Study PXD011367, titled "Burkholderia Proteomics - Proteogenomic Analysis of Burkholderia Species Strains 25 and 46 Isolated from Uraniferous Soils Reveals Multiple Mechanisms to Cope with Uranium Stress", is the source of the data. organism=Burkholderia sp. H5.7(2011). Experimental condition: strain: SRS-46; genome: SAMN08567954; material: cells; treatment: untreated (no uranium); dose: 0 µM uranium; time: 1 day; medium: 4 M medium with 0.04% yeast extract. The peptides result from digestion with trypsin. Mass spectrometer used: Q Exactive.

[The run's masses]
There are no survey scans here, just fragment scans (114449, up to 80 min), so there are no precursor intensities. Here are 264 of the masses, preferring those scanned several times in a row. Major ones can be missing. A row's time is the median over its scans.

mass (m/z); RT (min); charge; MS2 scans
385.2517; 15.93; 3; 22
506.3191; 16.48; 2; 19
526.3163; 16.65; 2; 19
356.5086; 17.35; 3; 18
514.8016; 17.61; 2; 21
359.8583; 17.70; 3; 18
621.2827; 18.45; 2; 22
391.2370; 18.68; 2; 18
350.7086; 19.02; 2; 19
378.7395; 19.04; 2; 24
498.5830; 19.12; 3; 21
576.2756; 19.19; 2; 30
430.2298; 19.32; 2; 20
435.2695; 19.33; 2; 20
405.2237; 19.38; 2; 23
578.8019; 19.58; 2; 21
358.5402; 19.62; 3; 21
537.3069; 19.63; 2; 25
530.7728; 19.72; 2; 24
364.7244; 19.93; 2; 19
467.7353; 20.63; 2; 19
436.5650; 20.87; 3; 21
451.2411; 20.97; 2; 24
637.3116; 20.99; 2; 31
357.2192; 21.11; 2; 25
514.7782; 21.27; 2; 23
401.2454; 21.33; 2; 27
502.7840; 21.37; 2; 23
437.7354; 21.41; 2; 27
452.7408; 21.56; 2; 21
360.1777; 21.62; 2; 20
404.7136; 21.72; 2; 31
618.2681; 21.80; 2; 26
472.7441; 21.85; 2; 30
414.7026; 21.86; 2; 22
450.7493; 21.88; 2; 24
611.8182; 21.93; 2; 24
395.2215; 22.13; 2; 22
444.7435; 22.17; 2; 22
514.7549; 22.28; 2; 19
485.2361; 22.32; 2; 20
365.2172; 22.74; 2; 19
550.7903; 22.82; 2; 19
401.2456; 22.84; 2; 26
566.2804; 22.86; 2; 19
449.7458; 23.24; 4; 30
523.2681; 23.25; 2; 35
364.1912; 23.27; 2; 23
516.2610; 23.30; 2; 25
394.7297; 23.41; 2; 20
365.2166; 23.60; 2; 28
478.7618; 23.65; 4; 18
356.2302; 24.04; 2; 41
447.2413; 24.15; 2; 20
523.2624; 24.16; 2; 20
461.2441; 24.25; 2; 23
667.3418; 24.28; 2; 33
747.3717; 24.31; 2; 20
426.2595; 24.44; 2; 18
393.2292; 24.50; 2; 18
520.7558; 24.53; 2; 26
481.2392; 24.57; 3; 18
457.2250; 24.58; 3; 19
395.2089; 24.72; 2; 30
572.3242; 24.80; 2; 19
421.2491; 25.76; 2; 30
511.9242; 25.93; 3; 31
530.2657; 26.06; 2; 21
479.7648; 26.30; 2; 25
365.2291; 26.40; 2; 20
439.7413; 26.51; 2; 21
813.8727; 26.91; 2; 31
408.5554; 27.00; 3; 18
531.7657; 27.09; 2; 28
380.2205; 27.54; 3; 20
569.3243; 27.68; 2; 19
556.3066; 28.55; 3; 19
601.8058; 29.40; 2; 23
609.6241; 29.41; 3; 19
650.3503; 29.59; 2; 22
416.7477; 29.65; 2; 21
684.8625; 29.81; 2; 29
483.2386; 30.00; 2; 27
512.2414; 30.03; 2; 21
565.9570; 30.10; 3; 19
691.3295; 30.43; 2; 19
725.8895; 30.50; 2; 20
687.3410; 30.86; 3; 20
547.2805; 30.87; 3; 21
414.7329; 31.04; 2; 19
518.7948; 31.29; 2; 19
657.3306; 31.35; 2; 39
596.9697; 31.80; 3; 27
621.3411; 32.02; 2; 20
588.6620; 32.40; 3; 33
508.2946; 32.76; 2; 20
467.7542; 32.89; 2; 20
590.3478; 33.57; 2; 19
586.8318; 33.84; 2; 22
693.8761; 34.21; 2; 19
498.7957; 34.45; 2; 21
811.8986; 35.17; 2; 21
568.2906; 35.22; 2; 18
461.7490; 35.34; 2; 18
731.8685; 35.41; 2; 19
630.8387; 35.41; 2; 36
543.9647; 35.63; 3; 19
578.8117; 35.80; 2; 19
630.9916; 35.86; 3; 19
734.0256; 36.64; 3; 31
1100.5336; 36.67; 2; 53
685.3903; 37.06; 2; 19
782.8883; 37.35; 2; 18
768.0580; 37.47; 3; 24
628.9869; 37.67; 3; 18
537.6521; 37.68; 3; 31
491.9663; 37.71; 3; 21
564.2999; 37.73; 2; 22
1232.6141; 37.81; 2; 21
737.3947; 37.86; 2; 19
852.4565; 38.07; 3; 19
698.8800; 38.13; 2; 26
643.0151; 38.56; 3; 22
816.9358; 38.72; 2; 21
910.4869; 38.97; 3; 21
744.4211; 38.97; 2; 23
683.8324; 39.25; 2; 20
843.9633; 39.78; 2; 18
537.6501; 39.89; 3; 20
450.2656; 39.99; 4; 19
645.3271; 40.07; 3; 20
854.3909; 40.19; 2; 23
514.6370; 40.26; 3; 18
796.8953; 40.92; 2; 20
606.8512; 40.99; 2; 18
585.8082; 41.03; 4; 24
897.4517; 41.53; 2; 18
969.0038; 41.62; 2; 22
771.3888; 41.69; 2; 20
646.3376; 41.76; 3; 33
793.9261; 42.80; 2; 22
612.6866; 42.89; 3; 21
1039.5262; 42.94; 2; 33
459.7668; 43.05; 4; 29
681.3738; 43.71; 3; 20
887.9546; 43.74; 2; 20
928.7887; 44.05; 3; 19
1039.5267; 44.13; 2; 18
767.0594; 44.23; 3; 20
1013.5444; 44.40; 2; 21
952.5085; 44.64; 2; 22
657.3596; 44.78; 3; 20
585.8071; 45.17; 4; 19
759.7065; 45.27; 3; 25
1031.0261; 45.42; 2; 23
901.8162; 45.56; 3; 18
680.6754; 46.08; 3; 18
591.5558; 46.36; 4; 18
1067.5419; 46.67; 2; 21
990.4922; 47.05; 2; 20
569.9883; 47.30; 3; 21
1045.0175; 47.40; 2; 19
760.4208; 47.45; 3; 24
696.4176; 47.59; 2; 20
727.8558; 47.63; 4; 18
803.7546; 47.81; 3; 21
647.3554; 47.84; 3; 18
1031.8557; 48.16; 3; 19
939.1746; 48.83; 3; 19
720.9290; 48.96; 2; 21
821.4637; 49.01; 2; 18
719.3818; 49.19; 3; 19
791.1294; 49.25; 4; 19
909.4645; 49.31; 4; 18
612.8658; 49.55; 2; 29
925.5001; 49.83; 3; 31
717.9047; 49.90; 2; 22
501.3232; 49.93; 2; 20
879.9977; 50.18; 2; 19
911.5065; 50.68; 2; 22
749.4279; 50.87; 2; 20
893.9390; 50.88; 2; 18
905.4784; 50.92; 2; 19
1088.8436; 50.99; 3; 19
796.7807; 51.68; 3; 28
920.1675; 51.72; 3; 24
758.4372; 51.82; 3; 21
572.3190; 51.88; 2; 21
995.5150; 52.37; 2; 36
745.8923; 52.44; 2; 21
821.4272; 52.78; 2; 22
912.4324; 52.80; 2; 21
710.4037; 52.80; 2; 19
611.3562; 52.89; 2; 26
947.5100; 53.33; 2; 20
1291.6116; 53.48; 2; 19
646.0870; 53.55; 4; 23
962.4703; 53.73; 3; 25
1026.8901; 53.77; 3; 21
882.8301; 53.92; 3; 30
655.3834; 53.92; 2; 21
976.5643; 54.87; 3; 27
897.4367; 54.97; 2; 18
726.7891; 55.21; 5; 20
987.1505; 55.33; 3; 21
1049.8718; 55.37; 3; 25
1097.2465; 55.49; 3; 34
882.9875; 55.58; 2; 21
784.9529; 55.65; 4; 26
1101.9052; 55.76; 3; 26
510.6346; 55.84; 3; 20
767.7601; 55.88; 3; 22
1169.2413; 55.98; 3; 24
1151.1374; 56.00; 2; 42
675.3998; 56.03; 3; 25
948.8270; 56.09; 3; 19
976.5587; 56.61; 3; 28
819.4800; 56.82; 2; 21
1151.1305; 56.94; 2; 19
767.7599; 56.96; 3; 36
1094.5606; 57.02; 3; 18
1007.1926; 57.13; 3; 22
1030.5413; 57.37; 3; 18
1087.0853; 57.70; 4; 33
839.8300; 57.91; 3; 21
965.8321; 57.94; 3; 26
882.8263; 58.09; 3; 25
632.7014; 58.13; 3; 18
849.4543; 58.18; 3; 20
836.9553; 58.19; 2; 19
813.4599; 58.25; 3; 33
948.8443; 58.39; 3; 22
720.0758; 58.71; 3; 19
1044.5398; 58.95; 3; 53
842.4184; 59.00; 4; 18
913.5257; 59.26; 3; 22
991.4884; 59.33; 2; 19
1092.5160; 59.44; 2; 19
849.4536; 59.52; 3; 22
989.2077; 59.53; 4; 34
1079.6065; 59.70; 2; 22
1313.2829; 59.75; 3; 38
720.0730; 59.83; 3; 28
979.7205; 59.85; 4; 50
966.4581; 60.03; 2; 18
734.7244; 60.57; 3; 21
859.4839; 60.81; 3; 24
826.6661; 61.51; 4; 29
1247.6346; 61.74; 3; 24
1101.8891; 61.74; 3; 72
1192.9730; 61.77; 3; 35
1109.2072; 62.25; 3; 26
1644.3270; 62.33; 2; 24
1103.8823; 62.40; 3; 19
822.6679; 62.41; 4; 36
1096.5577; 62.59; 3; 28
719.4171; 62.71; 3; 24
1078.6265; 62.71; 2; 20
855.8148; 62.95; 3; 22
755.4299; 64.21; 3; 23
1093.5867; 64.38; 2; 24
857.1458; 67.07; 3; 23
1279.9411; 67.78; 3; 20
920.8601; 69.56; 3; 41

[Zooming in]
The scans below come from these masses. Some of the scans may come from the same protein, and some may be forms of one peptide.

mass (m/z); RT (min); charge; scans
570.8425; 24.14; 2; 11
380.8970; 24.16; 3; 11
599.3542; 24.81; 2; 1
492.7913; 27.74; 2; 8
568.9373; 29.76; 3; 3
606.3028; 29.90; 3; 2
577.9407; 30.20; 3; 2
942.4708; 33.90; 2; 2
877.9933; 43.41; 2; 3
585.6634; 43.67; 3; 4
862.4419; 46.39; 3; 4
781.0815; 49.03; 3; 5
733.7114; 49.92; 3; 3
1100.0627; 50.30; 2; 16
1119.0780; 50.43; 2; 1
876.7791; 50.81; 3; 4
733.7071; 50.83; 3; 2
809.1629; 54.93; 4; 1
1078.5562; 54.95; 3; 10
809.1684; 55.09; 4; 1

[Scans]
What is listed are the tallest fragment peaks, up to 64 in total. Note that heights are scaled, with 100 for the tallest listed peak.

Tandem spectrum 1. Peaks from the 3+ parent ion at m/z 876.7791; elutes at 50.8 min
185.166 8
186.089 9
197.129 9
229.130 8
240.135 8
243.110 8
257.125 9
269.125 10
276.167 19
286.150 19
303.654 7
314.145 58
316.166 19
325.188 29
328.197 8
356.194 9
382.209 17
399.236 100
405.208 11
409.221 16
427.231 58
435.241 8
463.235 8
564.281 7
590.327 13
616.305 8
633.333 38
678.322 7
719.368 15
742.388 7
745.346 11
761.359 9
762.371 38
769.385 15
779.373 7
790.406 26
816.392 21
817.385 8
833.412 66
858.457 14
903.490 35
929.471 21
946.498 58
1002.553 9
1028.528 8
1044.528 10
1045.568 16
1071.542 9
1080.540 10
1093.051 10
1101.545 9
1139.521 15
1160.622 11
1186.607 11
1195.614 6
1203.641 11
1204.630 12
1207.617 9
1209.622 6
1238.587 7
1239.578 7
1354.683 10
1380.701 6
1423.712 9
Fragment matches: 276.167 y2; 405.208 y3; 633.333 y5; 762.371 y6; 833.412 y7; 946.498 y8; 1045.568 y9; 1203.641 y11; 1423.712 y13; 1101.545 y20++; 1186.607 y22++; 186.089 b3; 257.125 b4; 314.145 b5; 427.231 b6; 742.388 b9; 616.305 y5-NH3; 745.346 y6-NH3; 816.392 y7-NH3; 929.471 y8-NH3; 1028.528 y9-NH3; 409.221 b6-H2O; 229.130 a4; 286.150 a5; 399.236 a6; 243.110 int(GGAG); 316.166 int(PAF); 463.235 int(PAFF); 564.281 int(PAFFT); 678.322 int(PAFFTN)
Top candidate: AGGAGIPAFFTNTGYGTVIAEGK(+43.01)ETR
Match confidence: 0.90
From: 3-oxoacid CoA-transferase, A subunit (DM43_3345, A0AA89CEQ4, Burkholderia cepacia)

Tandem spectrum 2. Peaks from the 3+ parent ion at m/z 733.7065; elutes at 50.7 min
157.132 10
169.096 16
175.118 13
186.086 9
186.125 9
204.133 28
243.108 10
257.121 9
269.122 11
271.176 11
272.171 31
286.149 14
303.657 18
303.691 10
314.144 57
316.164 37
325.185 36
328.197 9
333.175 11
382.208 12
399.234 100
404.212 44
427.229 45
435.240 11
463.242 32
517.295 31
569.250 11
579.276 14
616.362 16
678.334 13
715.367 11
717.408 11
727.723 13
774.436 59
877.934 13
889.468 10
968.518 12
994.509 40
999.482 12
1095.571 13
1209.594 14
Relative to scan 1, the neutral mass is about 429.22 Da lighter. The peaks in common include scan 1's b3, b4, b5 and b6. Moved by the same mass: that scan's y9 to 616.362 (y6 here), y11 to 774.436 (y8 here), y13 to 994.509 (y10 here).
Fragment matches: 204.133 y2; 333.175 y3; 404.212 y4; 517.295 y5; 616.362 y6; 717.408 y7; 774.436 y8; 994.509 y10; 1095.571 y11; 1209.594 y12; 186.086 b3; 257.121 b4; 314.144 b5; 427.229 b6; 877.934 y17-H2O++; 286.149 a5; 399.234 a6; 169.096 int(PA); 243.108 int(GGAG); 316.164 int(PAF)
Top candidate: AGGAGIPAFFTNTGYGTVIAEGK
Match confidence: 0.99
From: 3-oxoacid CoA-transferase, A subunit (DM43_3345, A0AA89CEQ4, Burkholderia cepacia)

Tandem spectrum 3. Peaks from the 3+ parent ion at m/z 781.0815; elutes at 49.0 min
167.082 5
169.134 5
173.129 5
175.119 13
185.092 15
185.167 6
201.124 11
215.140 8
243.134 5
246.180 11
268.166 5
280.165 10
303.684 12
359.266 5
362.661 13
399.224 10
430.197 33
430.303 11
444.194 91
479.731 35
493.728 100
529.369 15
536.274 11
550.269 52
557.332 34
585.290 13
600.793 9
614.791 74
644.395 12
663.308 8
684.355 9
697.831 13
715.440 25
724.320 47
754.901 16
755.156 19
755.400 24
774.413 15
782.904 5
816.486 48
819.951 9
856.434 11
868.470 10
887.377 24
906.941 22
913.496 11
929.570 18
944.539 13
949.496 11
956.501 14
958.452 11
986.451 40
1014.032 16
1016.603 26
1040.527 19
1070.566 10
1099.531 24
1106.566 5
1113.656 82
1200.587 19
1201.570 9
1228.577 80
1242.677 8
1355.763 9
Fragment matches: 246.180 y2; 359.266 y3; 430.303 y4; 529.369 y5; 644.395 y6; 715.440 y7; 816.486 y8; 929.570 y9; 1016.603 y10; 1113.656 y11; 557.332 y11++; 1242.677 y12; 1355.763 y13; 724.320 b6; 362.661 b6++; 887.377 b7; 444.194 b7++; 986.451 b8; 493.728 b8++; 1099.531 b9; 550.269 b9++; 1228.577 b10; 614.791 b10++; 663.308 b11++; 906.941 b16++; 697.831 b12-H2O++; 958.452 a8; 1200.587 a10; 167.082 int(PS-H2O); 173.129 int(SL-CO); 185.092 int(PS); 201.124 int(SL); 215.140 int(LT); 243.134 int(LE); 399.224 int(PSLT); 585.290 int(PSLTAD)
Top candidate: (-17.03)-QFGDRHYVLEPSLTADVALVK
Match confidence: 0.99
From: 3-oxoacid CoA-transferase, A subunit (DM43_3345, A0AA89CEQ4, Burkholderia cepacia)

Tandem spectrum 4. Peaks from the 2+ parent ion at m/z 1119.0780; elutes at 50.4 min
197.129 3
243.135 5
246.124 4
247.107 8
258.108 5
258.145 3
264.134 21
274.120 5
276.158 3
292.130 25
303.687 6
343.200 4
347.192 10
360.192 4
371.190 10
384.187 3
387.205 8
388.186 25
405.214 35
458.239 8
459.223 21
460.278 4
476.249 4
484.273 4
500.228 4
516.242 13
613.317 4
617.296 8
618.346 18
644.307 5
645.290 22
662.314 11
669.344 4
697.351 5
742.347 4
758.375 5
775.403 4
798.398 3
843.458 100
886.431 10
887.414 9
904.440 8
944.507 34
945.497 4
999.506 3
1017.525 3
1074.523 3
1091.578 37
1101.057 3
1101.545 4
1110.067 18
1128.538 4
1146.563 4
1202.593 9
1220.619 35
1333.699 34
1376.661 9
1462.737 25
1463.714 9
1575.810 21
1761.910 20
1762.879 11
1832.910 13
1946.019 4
Fragment matches: 276.158 y2; 347.192 y3; 460.278 y4; 618.346 y6; 843.458 y8; 944.507 y9; 1091.578 y10; 1220.619 y11; 1333.699 y12; 1462.737 y13; 1575.810 y14; 1761.910 y16; 1832.910 y17; 1946.019 y18; 292.130 b2; 405.214 b3; 476.249 b4; 662.314 b6; 775.403 b7; 904.440 b8; 1017.525 b9; 1146.563 b10; 258.145 y2-H2O; 1202.593 y11-H2O; 274.120 b2-H2O; 387.205 b3-H2O; 388.186 b3-NH3; 458.239 b4-H2O; 459.223 b4-NH3; 516.242 b5-NH3; 644.307 b6-H2O; 645.290 b6-NH3; 758.375 b7-NH3; 886.431 b8-H2O; 887.414 b8-NH3; 999.506 b9-H2O; 1128.538 b10-H2O; 1376.661 b12-H2O; 264.134 a2; 1110.067 parent-H2O++; 243.135 int(EL); 258.108 int(AGE); 343.200 int(GTLA); 371.190 int(LAGE); 384.187 int(TPQG)
Top candidate: QYLAGELELEFTPQGTLAEK
Match confidence: 0.99
From: 3-oxoacid CoA-transferase, A subunit (DM43_3345, A0AA89CEQ4, Burkholderia cepacia)

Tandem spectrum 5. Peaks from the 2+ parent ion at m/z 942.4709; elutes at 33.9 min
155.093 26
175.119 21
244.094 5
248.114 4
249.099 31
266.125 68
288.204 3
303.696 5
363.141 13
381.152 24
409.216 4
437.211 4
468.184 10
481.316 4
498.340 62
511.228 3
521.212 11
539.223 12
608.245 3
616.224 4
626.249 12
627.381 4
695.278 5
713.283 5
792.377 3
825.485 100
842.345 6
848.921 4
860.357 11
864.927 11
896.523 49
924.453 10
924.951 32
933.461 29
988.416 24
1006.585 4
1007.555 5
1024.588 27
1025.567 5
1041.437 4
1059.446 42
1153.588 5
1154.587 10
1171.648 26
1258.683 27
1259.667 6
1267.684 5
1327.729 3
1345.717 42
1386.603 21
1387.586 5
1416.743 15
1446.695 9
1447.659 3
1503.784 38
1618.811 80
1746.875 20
Fragment matches: no ion series assigned
Top candidate: unknown

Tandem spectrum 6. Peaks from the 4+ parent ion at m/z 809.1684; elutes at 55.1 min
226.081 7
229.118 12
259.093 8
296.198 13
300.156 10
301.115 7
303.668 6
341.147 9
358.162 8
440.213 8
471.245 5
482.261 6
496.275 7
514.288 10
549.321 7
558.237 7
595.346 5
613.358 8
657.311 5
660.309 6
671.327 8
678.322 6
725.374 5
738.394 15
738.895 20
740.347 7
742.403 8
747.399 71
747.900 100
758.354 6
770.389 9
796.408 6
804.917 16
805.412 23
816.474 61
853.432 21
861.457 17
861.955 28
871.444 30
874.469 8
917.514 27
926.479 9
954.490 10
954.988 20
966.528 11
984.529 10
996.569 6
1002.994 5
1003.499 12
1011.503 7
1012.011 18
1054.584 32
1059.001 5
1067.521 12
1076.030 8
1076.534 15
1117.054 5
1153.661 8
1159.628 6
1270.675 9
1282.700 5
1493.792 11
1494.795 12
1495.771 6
Fragment matches: 549.321 y4; 816.474 y7; 917.514 y8; 1054.584 y9; 1153.661 y10; 1493.792 y13; 747.399 y13++; 804.917 y14++; 861.457 y15++; 738.394 y13-H2O++; 738.895 y13-NH3++; 796.408 y14-NH3++; 296.198 b3-H2O; 1494.795 b14-H2O; 1495.771 b14-NH3; 301.115 int(ENG); 341.147 int(PDQ); 358.162 int(EVE); 440.213 int(PDQV); 471.245 int(VEEI); 678.322 int(PDQVHT); 747.900 y13++ isotope; 805.412 y14++ isotope; 861.955 y15++ isotope
Top candidate: ITVVEVEEIVENGTLDPDQVHTPGIFVQR
Match confidence: 0.90
From: a variant or close relative of 3-oxoacid CoA-transferase, A subunit (DM43_3345, A0AA89CEQ4, Burkholderia cepacia)

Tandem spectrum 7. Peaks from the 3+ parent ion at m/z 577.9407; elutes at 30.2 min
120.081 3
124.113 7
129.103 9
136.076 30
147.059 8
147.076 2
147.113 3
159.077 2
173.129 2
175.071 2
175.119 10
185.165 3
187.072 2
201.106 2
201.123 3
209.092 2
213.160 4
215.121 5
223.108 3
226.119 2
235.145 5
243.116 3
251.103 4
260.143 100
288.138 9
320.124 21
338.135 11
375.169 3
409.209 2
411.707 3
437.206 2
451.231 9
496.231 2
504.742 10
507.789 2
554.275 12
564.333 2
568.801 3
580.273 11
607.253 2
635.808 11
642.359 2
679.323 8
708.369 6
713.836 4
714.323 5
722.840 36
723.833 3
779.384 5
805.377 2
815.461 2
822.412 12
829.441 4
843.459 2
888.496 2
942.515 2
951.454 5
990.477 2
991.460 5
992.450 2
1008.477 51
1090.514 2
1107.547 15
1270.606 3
Fragment matches: 175.119 y1; 451.231 y3; 226.119 y3++; 580.273 y4; 708.369 y5; 822.412 y6; 411.707 y6++; 951.454 y7; 1008.477 y8; 504.742 y8++; 1107.547 y9; 554.275 y9++; 1270.606 y10; 635.808 y10++; 679.323 y11++; 722.840 y12++; 779.384 y13++; 288.138 b2; 375.169 b3; 496.231 y8-NH3++; 1090.514 y9-NH3; 713.836 y12-H2O++; 714.323 y12-NH3++; 607.253 b5-H2O; 147.059 a1; 260.143 a2; 147.076 int(SS-CO); 159.077 int(GE-CO); 173.129 int(IS-CO); 175.071 int(SS); 187.072 int(GE); 201.123 int(IS); 223.108 int(SY-CO); 251.103 int(SY); 320.124 int(SSY-H2O); 338.135 int(SSY); 437.206 int(SSYV); 120.081 F immonium; 136.076 Y immonium
Top candidate: (+43.01)-MISSYVGENKEFER
Match confidence: 0.85
From: 3-oxoacid CoA-transferase, A subunit (DM43_3345, A0AA89CEQ4, Burkholderia cepacia)

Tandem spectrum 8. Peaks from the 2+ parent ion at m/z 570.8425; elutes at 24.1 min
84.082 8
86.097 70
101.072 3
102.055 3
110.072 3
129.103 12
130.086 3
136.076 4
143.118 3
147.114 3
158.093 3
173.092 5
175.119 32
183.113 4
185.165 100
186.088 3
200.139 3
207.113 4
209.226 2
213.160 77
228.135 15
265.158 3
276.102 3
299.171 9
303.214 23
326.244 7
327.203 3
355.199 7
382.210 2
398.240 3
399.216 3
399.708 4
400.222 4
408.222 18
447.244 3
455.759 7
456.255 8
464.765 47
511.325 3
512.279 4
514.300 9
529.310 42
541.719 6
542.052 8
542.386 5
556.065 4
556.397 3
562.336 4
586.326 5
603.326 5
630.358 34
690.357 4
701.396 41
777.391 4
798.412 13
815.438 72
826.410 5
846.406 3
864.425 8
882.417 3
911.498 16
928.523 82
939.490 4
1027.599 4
Fragment matches: 175.119 y1; 303.214 y2; 529.310 y4; 630.358 y5; 701.396 y6; 815.438 y7; 408.222 y7++; 928.523 y8; 464.765 y8++; 1027.599 y9; 514.300 y9++; 213.160 b2; 326.244 b3; 511.325 b5; 158.093 y1-NH3; 512.279 y4-NH3; 798.412 y7-NH3; 399.216 y7-H2O++; 399.708 y7-NH3++; 911.498 y8-NH3; 455.759 y8-H2O++; 456.255 y8-NH3++; 185.165 a2; 173.092 int(AT); 186.088 int(NA); 200.139 int(LN-CO); 228.135 int(LN); 299.171 int(LNA); 327.203 int(VLN); 355.199 int(PEK); 398.240 int(VLNA); 400.222 int(LNAT); 84.082 K-NH3 immonium; 86.097 L/I immonium; 102.055 E immonium
Top candidate: IVLNATPEKR
Match confidence: 0.50
Lower-ranked matches: LVLNATPEKR, 0.50
These differ only by I and L, which have the same mass.
From: 3-oxoacid CoA-transferase, A subunit (DM43_3345, A0AA89CEQ4, Burkholderia cepacia)

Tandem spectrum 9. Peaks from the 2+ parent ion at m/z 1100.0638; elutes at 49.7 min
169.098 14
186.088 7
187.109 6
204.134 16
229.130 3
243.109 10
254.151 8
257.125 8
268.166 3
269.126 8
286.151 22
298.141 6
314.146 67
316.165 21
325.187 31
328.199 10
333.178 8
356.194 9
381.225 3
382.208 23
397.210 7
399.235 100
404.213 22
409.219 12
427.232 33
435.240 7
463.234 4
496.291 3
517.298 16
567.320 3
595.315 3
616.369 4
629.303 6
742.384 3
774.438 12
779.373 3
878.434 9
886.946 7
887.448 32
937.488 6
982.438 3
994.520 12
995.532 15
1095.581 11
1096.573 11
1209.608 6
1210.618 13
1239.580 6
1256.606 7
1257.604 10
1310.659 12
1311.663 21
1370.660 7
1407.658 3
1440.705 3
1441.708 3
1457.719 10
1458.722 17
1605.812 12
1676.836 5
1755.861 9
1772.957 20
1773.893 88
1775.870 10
The same neutral mass as scan 2, in a different charge state. Shared peaks include that scan's y3, y4, y5, y6, y8, y10, y11 and y12.
Fragment matches: 204.134 y2; 333.178 y3; 404.213 y4; 517.298 y5; 616.369 y6; 774.438 y8; 937.488 y9; 994.520 y10; 1095.581 y11; 1209.608 y12; 1310.659 y13; 1457.719 y14; 886.946 y17++; 186.088 b3; 257.125 b4; 314.146 b5; 427.232 b6; 595.315 b8; 742.384 b9; 187.109 y2-NH3; 1440.705 y14-NH3; 1755.861 y17-NH3; 878.434 y17-NH3++; 409.219 b6-H2O; 1407.658 b15-H2O; 229.130 a4; 286.151 a5; 399.235 a6; 243.109 int(GGAG); 268.166 int(GIP); 316.165 int(PAF); 463.234 int(PAFF); 995.532 y10 isotope; 1441.708 y14-NH3 isotope; 1458.722 y14 isotope
Top candidate: AGGAGIPAFFTNTGYGTVIAEGK
Match confidence: 0.99
From: 3-oxoacid CoA-transferase, A subunit (DM43_3345, A0AA89CEQ4, Burkholderia cepacia)

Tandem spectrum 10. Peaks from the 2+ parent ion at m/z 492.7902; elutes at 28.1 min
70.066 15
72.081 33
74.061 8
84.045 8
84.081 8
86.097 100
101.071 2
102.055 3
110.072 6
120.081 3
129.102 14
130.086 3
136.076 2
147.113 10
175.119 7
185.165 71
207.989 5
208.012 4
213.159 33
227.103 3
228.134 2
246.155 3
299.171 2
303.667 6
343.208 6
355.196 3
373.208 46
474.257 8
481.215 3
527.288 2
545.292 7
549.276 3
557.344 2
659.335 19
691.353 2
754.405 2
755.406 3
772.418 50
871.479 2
Fragment matches: 147.113 y1; 373.208 y3; 474.257 y4; 545.292 y5; 659.335 y6; 772.418 y7; 871.479 y8; 213.159 b2; 129.102 y1-H2O; 130.086 y1-NH3; 355.196 y3-H2O; 754.405 y7-H2O; 185.165 a2; 227.103 int(PE); 228.134 int(LN); 299.171 int(LNA); 70.066 P immonium; 72.081 V immonium; 74.061 T immonium; 84.045 E-H2O immonium; 84.081 K-NH3 immonium; 86.097 L/I immonium; 102.055 E immonium
Top candidate: IVLNATPEK
Match confidence: 0.50
Lower-ranked matches: LVLNATPEK, 0.50
These differ only by I and L, which have the same mass.
From: 3-oxoacid CoA-transferase, A subunit (DM43_3345, A0AA89CEQ4, Burkholderia cepacia)

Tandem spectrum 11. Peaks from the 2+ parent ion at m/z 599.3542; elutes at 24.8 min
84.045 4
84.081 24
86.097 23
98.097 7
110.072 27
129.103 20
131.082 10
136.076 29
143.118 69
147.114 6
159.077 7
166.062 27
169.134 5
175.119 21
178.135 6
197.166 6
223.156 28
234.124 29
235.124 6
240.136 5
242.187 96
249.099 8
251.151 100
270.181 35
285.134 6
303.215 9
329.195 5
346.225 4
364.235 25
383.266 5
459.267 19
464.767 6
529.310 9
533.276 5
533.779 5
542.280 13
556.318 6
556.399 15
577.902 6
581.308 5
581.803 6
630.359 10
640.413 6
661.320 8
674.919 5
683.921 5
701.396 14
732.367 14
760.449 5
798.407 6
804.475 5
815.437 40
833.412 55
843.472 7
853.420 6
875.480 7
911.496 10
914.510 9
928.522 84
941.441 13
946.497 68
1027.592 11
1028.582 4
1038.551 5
Fragment matches: 175.119 y1; 303.215 y2; 529.310 y4; 630.359 y5; 701.396 y6; 815.437 y7; 928.522 y8; 464.767 y8++; 1027.592 y9; 270.181 b2; 383.266 b3; 798.407 y7-NH3; 911.496 y8-NH3; 143.118 a1; 242.187 a2; 84.045 E-H2O immonium; 84.081 K-NH3 immonium; 86.097 L/I immonium
Top candidate: (+57.02)-IVLNATPEKR
Match confidence: 0.45
Lower-ranked matches: (+57.02)-LVLNATPEKR, 0.45
These differ only by I and L, which have the same mass.
From: 3-oxoacid CoA-transferase, A subunit (DM43_3345, A0AA89CEQ4, Burkholderia cepacia)

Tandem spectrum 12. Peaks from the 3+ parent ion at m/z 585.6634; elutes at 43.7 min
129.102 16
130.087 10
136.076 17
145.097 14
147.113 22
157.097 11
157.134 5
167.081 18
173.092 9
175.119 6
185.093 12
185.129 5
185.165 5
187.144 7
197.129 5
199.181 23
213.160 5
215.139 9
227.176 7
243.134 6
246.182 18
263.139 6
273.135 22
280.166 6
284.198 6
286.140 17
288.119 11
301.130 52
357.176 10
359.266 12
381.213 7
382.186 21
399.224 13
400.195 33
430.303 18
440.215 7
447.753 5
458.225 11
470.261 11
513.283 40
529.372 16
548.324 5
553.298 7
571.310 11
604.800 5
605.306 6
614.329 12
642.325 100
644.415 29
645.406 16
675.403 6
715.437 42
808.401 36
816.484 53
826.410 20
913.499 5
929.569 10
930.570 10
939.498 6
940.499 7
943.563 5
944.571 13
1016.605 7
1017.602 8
Relative to scan 3, this peptide measures about 586.25 Da lighter. Recurring here: scan 3's y2, y3, y4, y5, y7, y8, y9 and y10. Shifted by that mass: that scan's b7 to 301.130 (b2 here), b8 to 400.195 (b3 here), b9 to 513.283 (b4 here), b10 to 642.325 (b5 here).
Fragment matches: 147.113 y1; 246.182 y2; 359.266 y3; 430.303 y4; 529.372 y5; 715.437 y7; 816.484 y8; 929.569 y9; 1016.605 y10; 301.130 b2; 400.195 b3; 513.283 b4; 642.325 b5; 826.410 b7; 939.498 b8; 129.102 y1-H2O; 130.087 y1-NH3; 548.324 y11-H2O++; 382.186 b3-H2O; 808.401 b7-H2O; 604.800 b11-H2O++; 273.135 a2; 614.329 a5; 145.097 int(TA-CO); 157.097 int(PS-CO); 157.134 int(AL-CO); 167.081 int(PS-H2O); 173.092 int(TA); 185.093 int(PS); 185.129 int(AL); 185.165 int(VL-CO); 187.144 int(LT-CO); 197.129 int(LT-H2O); 213.160 int(VL); 215.139 int(LT); 243.134 int(LE); 263.139 int(YV); 284.198 int(VAL); 286.140 int(ADV); 288.119 int(TAD); 357.176 int(ADVA); 399.224 int(PSLT); 470.261 int(PSLTA); 136.076 Y immonium; 605.306 b11-H2O++ isotope; 930.570 y9 isotope; 1017.602 y10 isotope
Top candidate: HYVLEPSLTADVALVK
Match confidence: 0.99
From: 3-oxoacid CoA-transferase, A subunit (DM43_3345, A0AA89CEQ4, Burkholderia cepacia)

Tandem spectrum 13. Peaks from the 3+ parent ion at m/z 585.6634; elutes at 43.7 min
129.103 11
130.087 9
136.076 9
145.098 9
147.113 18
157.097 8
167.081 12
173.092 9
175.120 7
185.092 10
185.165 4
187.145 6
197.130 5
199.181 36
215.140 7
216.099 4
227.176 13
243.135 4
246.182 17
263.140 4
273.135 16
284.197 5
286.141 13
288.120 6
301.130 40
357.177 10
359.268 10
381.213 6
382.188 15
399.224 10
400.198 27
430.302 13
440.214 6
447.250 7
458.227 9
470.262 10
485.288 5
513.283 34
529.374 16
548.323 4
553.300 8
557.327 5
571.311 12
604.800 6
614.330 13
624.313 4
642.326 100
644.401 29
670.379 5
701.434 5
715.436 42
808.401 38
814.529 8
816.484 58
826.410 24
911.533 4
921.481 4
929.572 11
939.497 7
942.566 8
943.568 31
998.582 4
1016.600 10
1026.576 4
The same precursor as scan 12 and at about the same time. Recurring here: scan 12's y2, y3, y4, y5, y7, y8, y9 and y10.
Fragment matches: 147.113 y1; 246.182 y2; 359.268 y3; 430.302 y4; 529.374 y5; 644.401 y6; 715.436 y7; 816.484 y8; 929.572 y9; 1016.600 y10; 557.327 y11++; 301.130 b2; 400.198 b3; 513.283 b4; 642.326 b5; 826.410 b7; 939.497 b8; 129.103 y1-H2O; 130.087 y1-NH3; 998.582 y10-H2O; 548.323 y11-H2O++; 382.188 b3-H2O; 624.313 b5-H2O; 808.401 b7-H2O; 921.481 b8-H2O; 604.800 b11-H2O++; 273.135 a2; 485.288 a4; 614.330 a5; 145.098 int(TA-CO); 157.097 int(PS-CO); 167.081 int(PS-H2O); 173.092 int(TA); 185.092 int(PS); 187.145 int(LT-CO); 197.130 int(LT-H2O); 215.140 int(LT); 243.135 int(LE); 263.140 int(YV); 284.197 int(VAL); 286.141 int(ADV); 288.120 int(TAD); 357.177 int(ADVA); 399.224 int(PSLT); 470.262 int(PSLTA); 136.076 Y immonium
Top candidate: HYVLEPSLTADVALVK
Match confidence: 0.99
From: 3-oxoacid CoA-transferase, A subunit (DM43_3345, A0AA89CEQ4, Burkholderia cepacia)

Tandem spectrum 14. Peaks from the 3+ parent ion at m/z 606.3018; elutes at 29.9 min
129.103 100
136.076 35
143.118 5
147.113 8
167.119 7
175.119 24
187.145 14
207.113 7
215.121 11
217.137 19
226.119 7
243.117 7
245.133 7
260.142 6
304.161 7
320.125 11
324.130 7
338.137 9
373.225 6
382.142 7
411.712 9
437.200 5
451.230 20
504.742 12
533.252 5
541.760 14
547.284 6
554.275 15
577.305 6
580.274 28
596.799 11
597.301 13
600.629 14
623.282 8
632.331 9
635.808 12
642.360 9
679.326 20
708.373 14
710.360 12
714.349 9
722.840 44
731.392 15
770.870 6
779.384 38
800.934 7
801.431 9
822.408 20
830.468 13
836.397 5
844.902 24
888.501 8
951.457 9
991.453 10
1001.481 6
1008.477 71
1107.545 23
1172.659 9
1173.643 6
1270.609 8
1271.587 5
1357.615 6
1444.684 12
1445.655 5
Compared with scan 7, the neutral mass is about 85.08 Da heavier. Recurring here: that scan's y8++, y9, y9++, y10, y10++, y11++, y12++ and y13++. Moved by the same mass: scan 7's b2 to 373.225 (b3 here).
Fragment matches: 175.119 y1; 304.161 y2; 451.230 y3; 226.119 y3++; 580.274 y4; 708.373 y5; 822.408 y6; 411.712 y6++; 951.457 y7; 1008.477 y8; 504.742 y8++; 1107.545 y9; 554.275 y9++; 1270.609 y10; 635.808 y10++; 679.326 y11++; 1444.684 y12; 722.840 y12++; 779.384 y13++; 844.902 y14++; 260.142 b2; 373.225 b3; 547.284 b5; 710.360 b6; 991.453 y8-NH3; 770.870 y13-NH3++; 836.397 y14-NH3++; 243.117 b2-NH3; 600.629 parent-NH3+++; 217.137 int(MI-CO); 245.133 int(MI); 320.125 int(SSY-H2O); 338.137 int(SSY); 136.076 Y immonium
Top candidate: KMISSYVGENKEFER
Match confidence: 0.99
From: 3-oxoacid CoA-transferase, A subunit (DM43_3345, A0AA89CEQ4, Burkholderia cepacia)

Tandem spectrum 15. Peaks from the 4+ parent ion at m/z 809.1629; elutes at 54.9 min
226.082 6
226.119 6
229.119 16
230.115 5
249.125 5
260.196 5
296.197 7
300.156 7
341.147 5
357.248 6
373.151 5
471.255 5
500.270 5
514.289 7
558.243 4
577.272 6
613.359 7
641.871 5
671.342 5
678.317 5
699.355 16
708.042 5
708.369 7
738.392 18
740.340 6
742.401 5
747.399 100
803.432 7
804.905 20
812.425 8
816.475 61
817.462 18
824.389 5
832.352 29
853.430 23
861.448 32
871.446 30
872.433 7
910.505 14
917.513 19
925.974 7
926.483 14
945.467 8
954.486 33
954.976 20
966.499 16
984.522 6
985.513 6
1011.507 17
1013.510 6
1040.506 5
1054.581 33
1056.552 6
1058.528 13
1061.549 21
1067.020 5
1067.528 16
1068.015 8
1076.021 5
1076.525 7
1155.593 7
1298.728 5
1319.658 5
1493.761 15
Fragment matches: 816.475 y7; 917.513 y8; 1054.581 y9; 747.399 y13++; 804.905 y14++; 861.448 y15++; 925.974 y16++; 954.486 y17++; 1011.507 y18++; 1076.021 y19++; 514.289 b5; 613.359 b6; 742.401 b7; 871.446 b8; 984.522 b9; 738.392 y13-H2O++; 945.467 y17-H2O++; 1067.020 y19-H2O++; 1067.528 y19-NH3++; 296.197 b3-H2O; 853.430 b8-H2O; 966.499 b9-H2O; 229.119 int(EV); 300.156 int(VAE); 341.147 int(PDQ); 577.272 int(PDQVH); 678.317 int(PDQVHT); 926.483 y16++ isotope; 1076.525 y19++ isotope
Top candidate: ITVAEVEEIVENGT(+27.99)LDPDQVHTPGIFVQR
Match confidence: 0.90
From: 3-oxoacid CoA-transferase, A subunit (DM43_3345, A0AA89CEQ4, Burkholderia cepacia)

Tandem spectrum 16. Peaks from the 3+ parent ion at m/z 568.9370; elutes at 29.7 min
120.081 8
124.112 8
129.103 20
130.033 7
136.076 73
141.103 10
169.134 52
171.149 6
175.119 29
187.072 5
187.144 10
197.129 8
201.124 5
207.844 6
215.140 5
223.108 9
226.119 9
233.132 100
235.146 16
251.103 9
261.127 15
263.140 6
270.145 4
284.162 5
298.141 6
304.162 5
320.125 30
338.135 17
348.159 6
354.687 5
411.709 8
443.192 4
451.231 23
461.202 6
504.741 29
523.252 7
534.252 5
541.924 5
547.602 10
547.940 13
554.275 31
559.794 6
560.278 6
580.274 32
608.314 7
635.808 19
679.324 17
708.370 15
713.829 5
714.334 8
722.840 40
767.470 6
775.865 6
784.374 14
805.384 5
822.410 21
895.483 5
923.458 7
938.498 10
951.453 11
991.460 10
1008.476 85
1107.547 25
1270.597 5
Against scan 7, this peptide measures about 27.01 Da lighter. The peaks in common include scan 7's y8, y8++, y9, y9++, y10, y10++, y11++ and y12++. Moved by the same mass: scan 7's b2 to 261.127, b3 to 348.159.
Fragment matches: 175.119 y1; 304.162 y2; 451.231 y3; 226.119 y3++; 580.274 y4; 708.370 y5; 354.687 y5++; 822.410 y6; 411.709 y6++; 951.453 y7; 1008.476 y8; 504.741 y8++; 1107.547 y9; 554.275 y9++; 1270.597 y10; 635.808 y10++; 679.324 y11++; 722.840 y12++; 261.127 b2; 348.159 b3; 805.384 y6-NH3; 713.829 y12-H2O++; 197.129 b2-CH4SO; 284.162 b3-CH4SO; 233.132 a2; 547.602 parent-CH4SO+++; 187.072 int(GE); 201.124 int(IS); 223.108 int(SY-CO); 235.146 int(YV-CO); 251.103 int(SY); 263.140 int(YV); 320.125 int(SSY-H2O); 338.135 int(SSY); 120.081 F immonium; 136.076 Y immonium; 547.940 parent-CH4SO+++ isotope; 714.334 y12-H2O++ isotope
Top candidate: M(+15.99)ISSYVGENKEFER
Match confidence: 0.99
From: 3-oxoacid CoA-transferase, A subunit (DM43_3345, A0AA89CEQ4, Burkholderia cepacia)

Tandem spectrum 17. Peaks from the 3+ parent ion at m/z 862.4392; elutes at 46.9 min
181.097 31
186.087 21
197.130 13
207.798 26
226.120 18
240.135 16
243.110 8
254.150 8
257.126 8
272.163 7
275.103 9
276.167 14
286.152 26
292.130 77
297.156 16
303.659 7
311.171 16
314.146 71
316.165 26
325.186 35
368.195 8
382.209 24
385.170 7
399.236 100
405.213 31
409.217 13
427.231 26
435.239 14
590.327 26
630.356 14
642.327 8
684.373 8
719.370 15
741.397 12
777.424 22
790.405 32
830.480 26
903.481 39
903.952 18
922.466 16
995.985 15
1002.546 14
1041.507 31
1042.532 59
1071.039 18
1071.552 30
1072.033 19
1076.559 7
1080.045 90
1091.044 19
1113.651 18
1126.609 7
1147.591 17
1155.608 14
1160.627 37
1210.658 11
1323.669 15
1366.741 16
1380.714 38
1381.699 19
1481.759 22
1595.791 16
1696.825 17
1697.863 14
Compared with scan 1, the neutral mass is about 43.02 Da lighter. Recurring here: scan 1's b3, b4, b5, b6, y2 and y3. Moved by the same mass: scan 1's y5 to 590.327, y7 to 790.405, y8 to 903.481, y9 to 1002.546, y11 to 1160.627.
Fragment matches: 276.167 y2; 405.213 y3; 590.327 y5; 719.370 y6; 790.405 y7; 903.481 y8; 1002.546 y9; 1160.627 y11; 1323.669 y12; 1380.714 y13; 1481.759 y14; 741.397 y14++; 1595.791 y15; 1696.825 y16; 922.466 y17++; 995.985 y18++; 1080.045 y20++; 186.087 b3; 257.126 b4; 314.146 b5; 427.231 b6; 1091.044 b23++; 1071.039 y20-H2O++; 409.217 b6-H2O; 286.152 a5; 399.236 a6; 243.110 int(GGAG); 316.165 int(PAF)
Top candidate: AGGAGIPAFFTNTGYGTVIAEGKETR
Match confidence: 0.99
From: 3-oxoacid CoA-transferase, A subunit (DM43_3345, A0AA89CEQ4, Burkholderia cepacia)

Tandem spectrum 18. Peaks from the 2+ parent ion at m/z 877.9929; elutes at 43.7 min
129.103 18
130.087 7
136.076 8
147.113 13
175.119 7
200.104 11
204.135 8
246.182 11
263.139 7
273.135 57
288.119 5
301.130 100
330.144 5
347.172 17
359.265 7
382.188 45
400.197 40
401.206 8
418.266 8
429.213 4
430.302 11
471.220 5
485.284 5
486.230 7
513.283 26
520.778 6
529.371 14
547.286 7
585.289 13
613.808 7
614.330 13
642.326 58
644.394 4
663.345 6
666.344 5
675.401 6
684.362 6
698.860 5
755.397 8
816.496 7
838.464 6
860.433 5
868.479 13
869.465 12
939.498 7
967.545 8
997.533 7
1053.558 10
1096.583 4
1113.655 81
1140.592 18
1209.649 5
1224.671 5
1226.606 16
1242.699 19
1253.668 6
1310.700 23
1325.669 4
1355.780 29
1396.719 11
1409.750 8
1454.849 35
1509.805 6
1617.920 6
The same neutral mass as scan 12, at another charge and at about the same time. Recurring here: scan 12's b4, b5, b8, y1, y2, y3, y4 and y5.
Fragment matches: 147.113 y1; 246.182 y2; 359.265 y3; 430.302 y4; 529.371 y5; 644.394 y6; 1113.655 y11; 1242.699 y12; 1355.780 y13; 1454.849 y14; 1617.920 y15; 301.130 b2; 400.197 b3; 513.283 b4; 642.326 b5; 939.498 b8; 520.778 b9++; 1226.606 b11; 613.808 b11++; 1325.669 b12; 663.345 b12++; 1396.719 b13; 698.860 b13++; 1509.805 b14; 755.397 b14++; 129.103 y1-H2O; 130.087 y1-NH3; 1224.671 y12-H2O; 382.188 b3-H2O; 547.286 b10-H2O++; 273.135 a2; 485.284 a4; 614.330 a5; 869.465 parent-NH3++; 263.139 int(YV); 288.119 int(TAD); 401.206 int(LTAD); 585.289 int(PSLTAD); 136.076 Y immonium
Top candidate: HYVLEPSLTADVALVK
Match confidence: 0.99
From: 3-oxoacid CoA-transferase, A subunit (DM43_3345, A0AA89CEQ4, Burkholderia cepacia)
Another precursor seems to contribute: QAFVGLSSQYGTVTLGK (2+, m/z 878.47): 200.104 b2; 204.135 y2; 347.172 b3; 418.266 y4; 675.401 y7; 838.464 y8; 1053.558 y10; 1140.592 y11; 1253.668 y12; 1310.700 y13

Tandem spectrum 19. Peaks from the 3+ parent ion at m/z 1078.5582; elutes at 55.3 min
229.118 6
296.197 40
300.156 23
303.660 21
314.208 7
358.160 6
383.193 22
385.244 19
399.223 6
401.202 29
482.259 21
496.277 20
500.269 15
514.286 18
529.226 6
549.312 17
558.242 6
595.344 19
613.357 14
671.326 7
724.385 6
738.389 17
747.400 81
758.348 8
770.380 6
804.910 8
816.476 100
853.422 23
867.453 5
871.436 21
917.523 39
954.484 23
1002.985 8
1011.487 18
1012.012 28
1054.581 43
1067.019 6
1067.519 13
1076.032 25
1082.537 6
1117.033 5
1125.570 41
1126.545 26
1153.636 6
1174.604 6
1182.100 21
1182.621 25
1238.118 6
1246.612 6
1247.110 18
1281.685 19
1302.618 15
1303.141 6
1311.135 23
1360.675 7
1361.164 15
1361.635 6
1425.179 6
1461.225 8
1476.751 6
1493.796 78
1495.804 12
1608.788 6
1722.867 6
The same neutral mass as scan 6, in a different charge state and at about the same time. Shared peaks include that scan's y4, y7, y8, y9, y10, y13, y13++ and y14++.
Fragment matches: 549.312 y4; 816.476 y7; 917.523 y8; 1054.581 y9; 1153.636 y10; 1281.685 y11; 1493.796 y13; 747.400 y13++; 1608.788 y14; 804.910 y14++; 314.208 b3; 1476.751 y13-NH3; 738.389 y13-H2O++; 296.197 b3-H2O; 1722.867 b16-H2O; 229.118 int(VE); 358.160 int(EVE)
Top candidate: ITVVEVEEIVENGTLDPDQVHTPGIFVQR
Match confidence: 0.90
From: a variant or close relative of 3-oxoacid CoA-transferase, A subunit (DM43_3345, A0AA89CEQ4, Burkholderia cepacia)

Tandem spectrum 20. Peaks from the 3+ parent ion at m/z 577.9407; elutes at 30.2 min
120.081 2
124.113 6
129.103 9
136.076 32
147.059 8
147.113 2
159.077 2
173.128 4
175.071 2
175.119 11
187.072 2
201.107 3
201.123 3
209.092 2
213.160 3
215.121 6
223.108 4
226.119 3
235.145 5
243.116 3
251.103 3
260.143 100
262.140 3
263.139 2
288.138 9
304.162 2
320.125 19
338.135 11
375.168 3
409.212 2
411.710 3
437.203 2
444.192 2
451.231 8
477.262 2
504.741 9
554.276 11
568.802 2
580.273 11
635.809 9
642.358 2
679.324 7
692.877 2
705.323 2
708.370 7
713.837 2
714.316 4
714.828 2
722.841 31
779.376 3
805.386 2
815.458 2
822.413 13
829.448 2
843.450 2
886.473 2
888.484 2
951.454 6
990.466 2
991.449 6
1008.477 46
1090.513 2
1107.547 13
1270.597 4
The same precursor as scan 7 and at about the same time. Shared peaks include scan 7's y8++, y9, y9++, y10, y10++, y11++, y12++ and y13++.
Fragment matches: 175.119 y1; 304.162 y2; 451.231 y3; 226.119 y3++; 580.273 y4; 708.370 y5; 822.413 y6; 411.710 y6++; 951.454 y7; 1008.477 y8; 504.741 y8++; 1107.547 y9; 554.276 y9++; 1270.597 y10; 635.809 y10++; 679.324 y11++; 722.841 y12++; 779.376 y13++; 288.138 b2; 375.168 b3; 714.828 b12++; 805.386 y6-NH3; 990.466 y8-H2O; 991.449 y8-NH3; 1090.513 y9-NH3; 713.837 y12-H2O++; 444.192 b4-H2O; 147.059 a1; 260.143 a2; 159.077 int(GE-CO); 173.128 int(IS-CO); 175.071 int(SS); 187.072 int(GE); 201.123 int(IS); 223.108 int(SY-CO); 235.145 int(YV-CO); 251.103 int(SY); 263.139 int(YV); 320.125 int(SSY-H2O); 338.135 int(SSY); 437.203 int(SSYV); 120.081 F immonium; 136.076 Y immonium
Top candidate: (+43.01)-MISSYVGENKEFER
Match confidence: 0.85
From: 3-oxoacid CoA-transferase, A subunit (DM43_3345, A0AA89CEQ4, Burkholderia cepacia)

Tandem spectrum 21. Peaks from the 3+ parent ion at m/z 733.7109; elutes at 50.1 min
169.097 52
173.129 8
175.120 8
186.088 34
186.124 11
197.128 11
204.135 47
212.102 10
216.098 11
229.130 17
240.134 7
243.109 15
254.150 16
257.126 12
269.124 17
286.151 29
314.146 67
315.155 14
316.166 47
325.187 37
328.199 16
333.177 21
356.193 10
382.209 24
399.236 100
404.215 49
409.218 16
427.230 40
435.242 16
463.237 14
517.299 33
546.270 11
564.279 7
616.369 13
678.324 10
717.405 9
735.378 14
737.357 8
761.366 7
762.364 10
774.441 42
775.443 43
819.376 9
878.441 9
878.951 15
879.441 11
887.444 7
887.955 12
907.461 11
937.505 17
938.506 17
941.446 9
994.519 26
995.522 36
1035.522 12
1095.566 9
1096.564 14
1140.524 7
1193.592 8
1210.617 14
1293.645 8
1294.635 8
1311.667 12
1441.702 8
Same neutral mass as scan 9, at another charge and at about the same time. Shared peaks include scan 9's y3, y4, y5, y6, y8, y9, y10 and y11.
Fragment matches: 204.135 y2; 333.177 y3; 404.215 y4; 517.299 y5; 616.369 y6; 717.405 y7; 774.441 y8; 937.505 y9; 994.519 y10; 1095.566 y11; 186.088 b3; 257.126 b4; 314.146 b5; 427.230 b6; 186.124 y2-H2O; 1293.645 y13-NH3; 878.441 y17-NH3++; 409.218 b6-H2O; 229.130 a4; 286.151 a5; 399.236 a6; 243.109 int(GGAG); 316.166 int(PAF); 463.237 int(PAFF); 564.279 int(PAFFT); 678.324 int(PAFFTN); 775.443 y8 isotope; 938.506 y9 isotope
Top candidate: AGGAGIPAFFTNTGYGTVIAEGK
Match confidence: 0.99
From: 3-oxoacid CoA-transferase, A subunit (DM43_3345, A0AA89CEQ4, Burkholderia cepacia)

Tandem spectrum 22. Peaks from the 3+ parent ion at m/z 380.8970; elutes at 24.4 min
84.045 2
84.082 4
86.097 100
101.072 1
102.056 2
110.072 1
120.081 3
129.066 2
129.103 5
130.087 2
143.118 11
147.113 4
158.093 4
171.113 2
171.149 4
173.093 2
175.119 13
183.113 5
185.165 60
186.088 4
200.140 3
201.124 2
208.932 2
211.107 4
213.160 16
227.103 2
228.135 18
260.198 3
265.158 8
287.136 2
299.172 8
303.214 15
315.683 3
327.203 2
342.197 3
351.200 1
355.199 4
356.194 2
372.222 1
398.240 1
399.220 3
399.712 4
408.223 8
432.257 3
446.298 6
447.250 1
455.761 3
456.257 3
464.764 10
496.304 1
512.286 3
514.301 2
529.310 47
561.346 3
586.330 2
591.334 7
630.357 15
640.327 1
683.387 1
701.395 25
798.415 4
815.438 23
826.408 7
Fragment matches: 175.119 y1; 303.214 y2; 432.257 y3; 529.310 y4; 265.158 y4++; 630.357 y5; 315.683 y5++; 701.395 y6; 351.200 y6++; 815.438 y7; 408.223 y7++; 464.764 y8++; 514.301 y9++; 213.160 b2; 158.093 y1-NH3; 512.286 y4-NH3; 683.387 y6-H2O; 342.197 y6-H2O++; 798.415 y7-NH3; 399.220 y7-H2O++; 399.712 y7-NH3++; 455.761 y8-H2O++; 185.165 a2; 173.093 int(AT); 186.088 int(NA); 200.140 int(LN-CO); 227.103 int(PE); 228.135 int(LN); 287.136 int(NAT); 299.172 int(LNA); 327.203 int(VLN); 355.199 int(PEK); 398.240 int(VLNA); 84.045 E-H2O immonium; 84.082 K-NH3 immonium; 86.097 L/I immonium; 102.056 E immonium
Top candidate: IVLNATPEKR
Match confidence: 0.50
Lower-ranked matches: LVLNATPEKR, 0.50
These differ only by I and L, which have the same mass.
From: 3-oxoacid CoA-transferase, A subunit (DM43_3345, A0AA89CEQ4, Burkholderia cepacia)

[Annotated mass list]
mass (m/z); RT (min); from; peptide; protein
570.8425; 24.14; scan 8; IVLNATPEKR (I or L uncertain); 3-oxoacid CoA-transferase, A subunit (A0AA89CEQ4)
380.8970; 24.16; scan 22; IVLNATPEKR (I or L uncertain); 3-oxoacid CoA-transferase, A subunit (A0AA89CEQ4)
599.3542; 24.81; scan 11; (+57.02)-IVLNATPEKR (I or L uncertain); 3-oxoacid CoA-transferase, A subunit (A0AA89CEQ4)
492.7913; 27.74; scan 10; IVLNATPEK (I or L uncertain); 3-oxoacid CoA-transferase, A subunit (A0AA89CEQ4)
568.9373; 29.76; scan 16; M(+15.99)ISSYVGENKEFER; 3-oxoacid CoA-transferase, A subunit (A0AA89CEQ4)
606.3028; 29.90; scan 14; KMISSYVGENKEFER; 3-oxoacid CoA-transferase, A subunit (A0AA89CEQ4)
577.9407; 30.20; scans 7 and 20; (+43.01)-MISSYVGENKEFER; 3-oxoacid CoA-transferase, A subunit (A0AA89CEQ4)
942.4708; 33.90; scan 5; not assigned; -
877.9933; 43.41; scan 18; HYVLEPSLTADVALVK; 3-oxoacid CoA-transferase, A subunit (A0AA89CEQ4)
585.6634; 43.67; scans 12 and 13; HYVLEPSLTADVALVK; 3-oxoacid CoA-transferase, A subunit (A0AA89CEQ4)
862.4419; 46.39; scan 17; AGGAGIPAFFTNTGYGTVIAEGKETR; 3-oxoacid CoA-transferase, A subunit (A0AA89CEQ4)
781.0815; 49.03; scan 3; (-17.03)-QFGDRHYVLEPSLTADVALVK; 3-oxoacid CoA-transferase, A subunit (A0AA89CEQ4)
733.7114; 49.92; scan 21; AGGAGIPAFFTNTGYGTVIAEGK; 3-oxoacid CoA-transferase, A subunit (A0AA89CEQ4)
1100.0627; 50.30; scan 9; AGGAGIPAFFTNTGYGTVIAEGK; 3-oxoacid CoA-transferase, A subunit (A0AA89CEQ4)
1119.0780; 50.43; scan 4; QYLAGELELEFTPQGTLAEK; 3-oxoacid CoA-transferase, A subunit (A0AA89CEQ4)
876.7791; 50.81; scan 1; AGGAGIPAFFTNTGYGTVIAEGK(+43.01)ETR; 3-oxoacid CoA-transferase, A subunit (A0AA89CEQ4)
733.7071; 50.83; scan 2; AGGAGIPAFFTNTGYGTVIAEGK; 3-oxoacid CoA-transferase, A subunit (A0AA89CEQ4)
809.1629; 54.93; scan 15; ITVAEVEEIVENGT(+27.99)LDPDQVHTPGIFVQR; 3-oxoacid CoA-transferase, A subunit (A0AA89CEQ4)
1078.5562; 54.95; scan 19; ITVVEVEEIVENGTLDPDQVHTPGIFVQR; a variant or close relative of 3-oxoacid CoA-transferase, A subunit (A0AA89CEQ4)
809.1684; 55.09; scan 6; ITVVEVEEIVENGTLDPDQVHTPGIFVQR; a variant or close relative of 3-oxoacid CoA-transferase, A subunit (A0AA89CEQ4)

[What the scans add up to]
- Scans 1, 2, 3, 4, 6, 7, 8, 9, 10, 11, 12, 13, 14, 15, 16, 17, 18, 19, 20, 21 and 22: 11 peptides of 3-oxoacid CoA-transferase, A subunit (DM43_3345, A0AA89CEQ4, Burkholderia cepacia) or of its close relatives.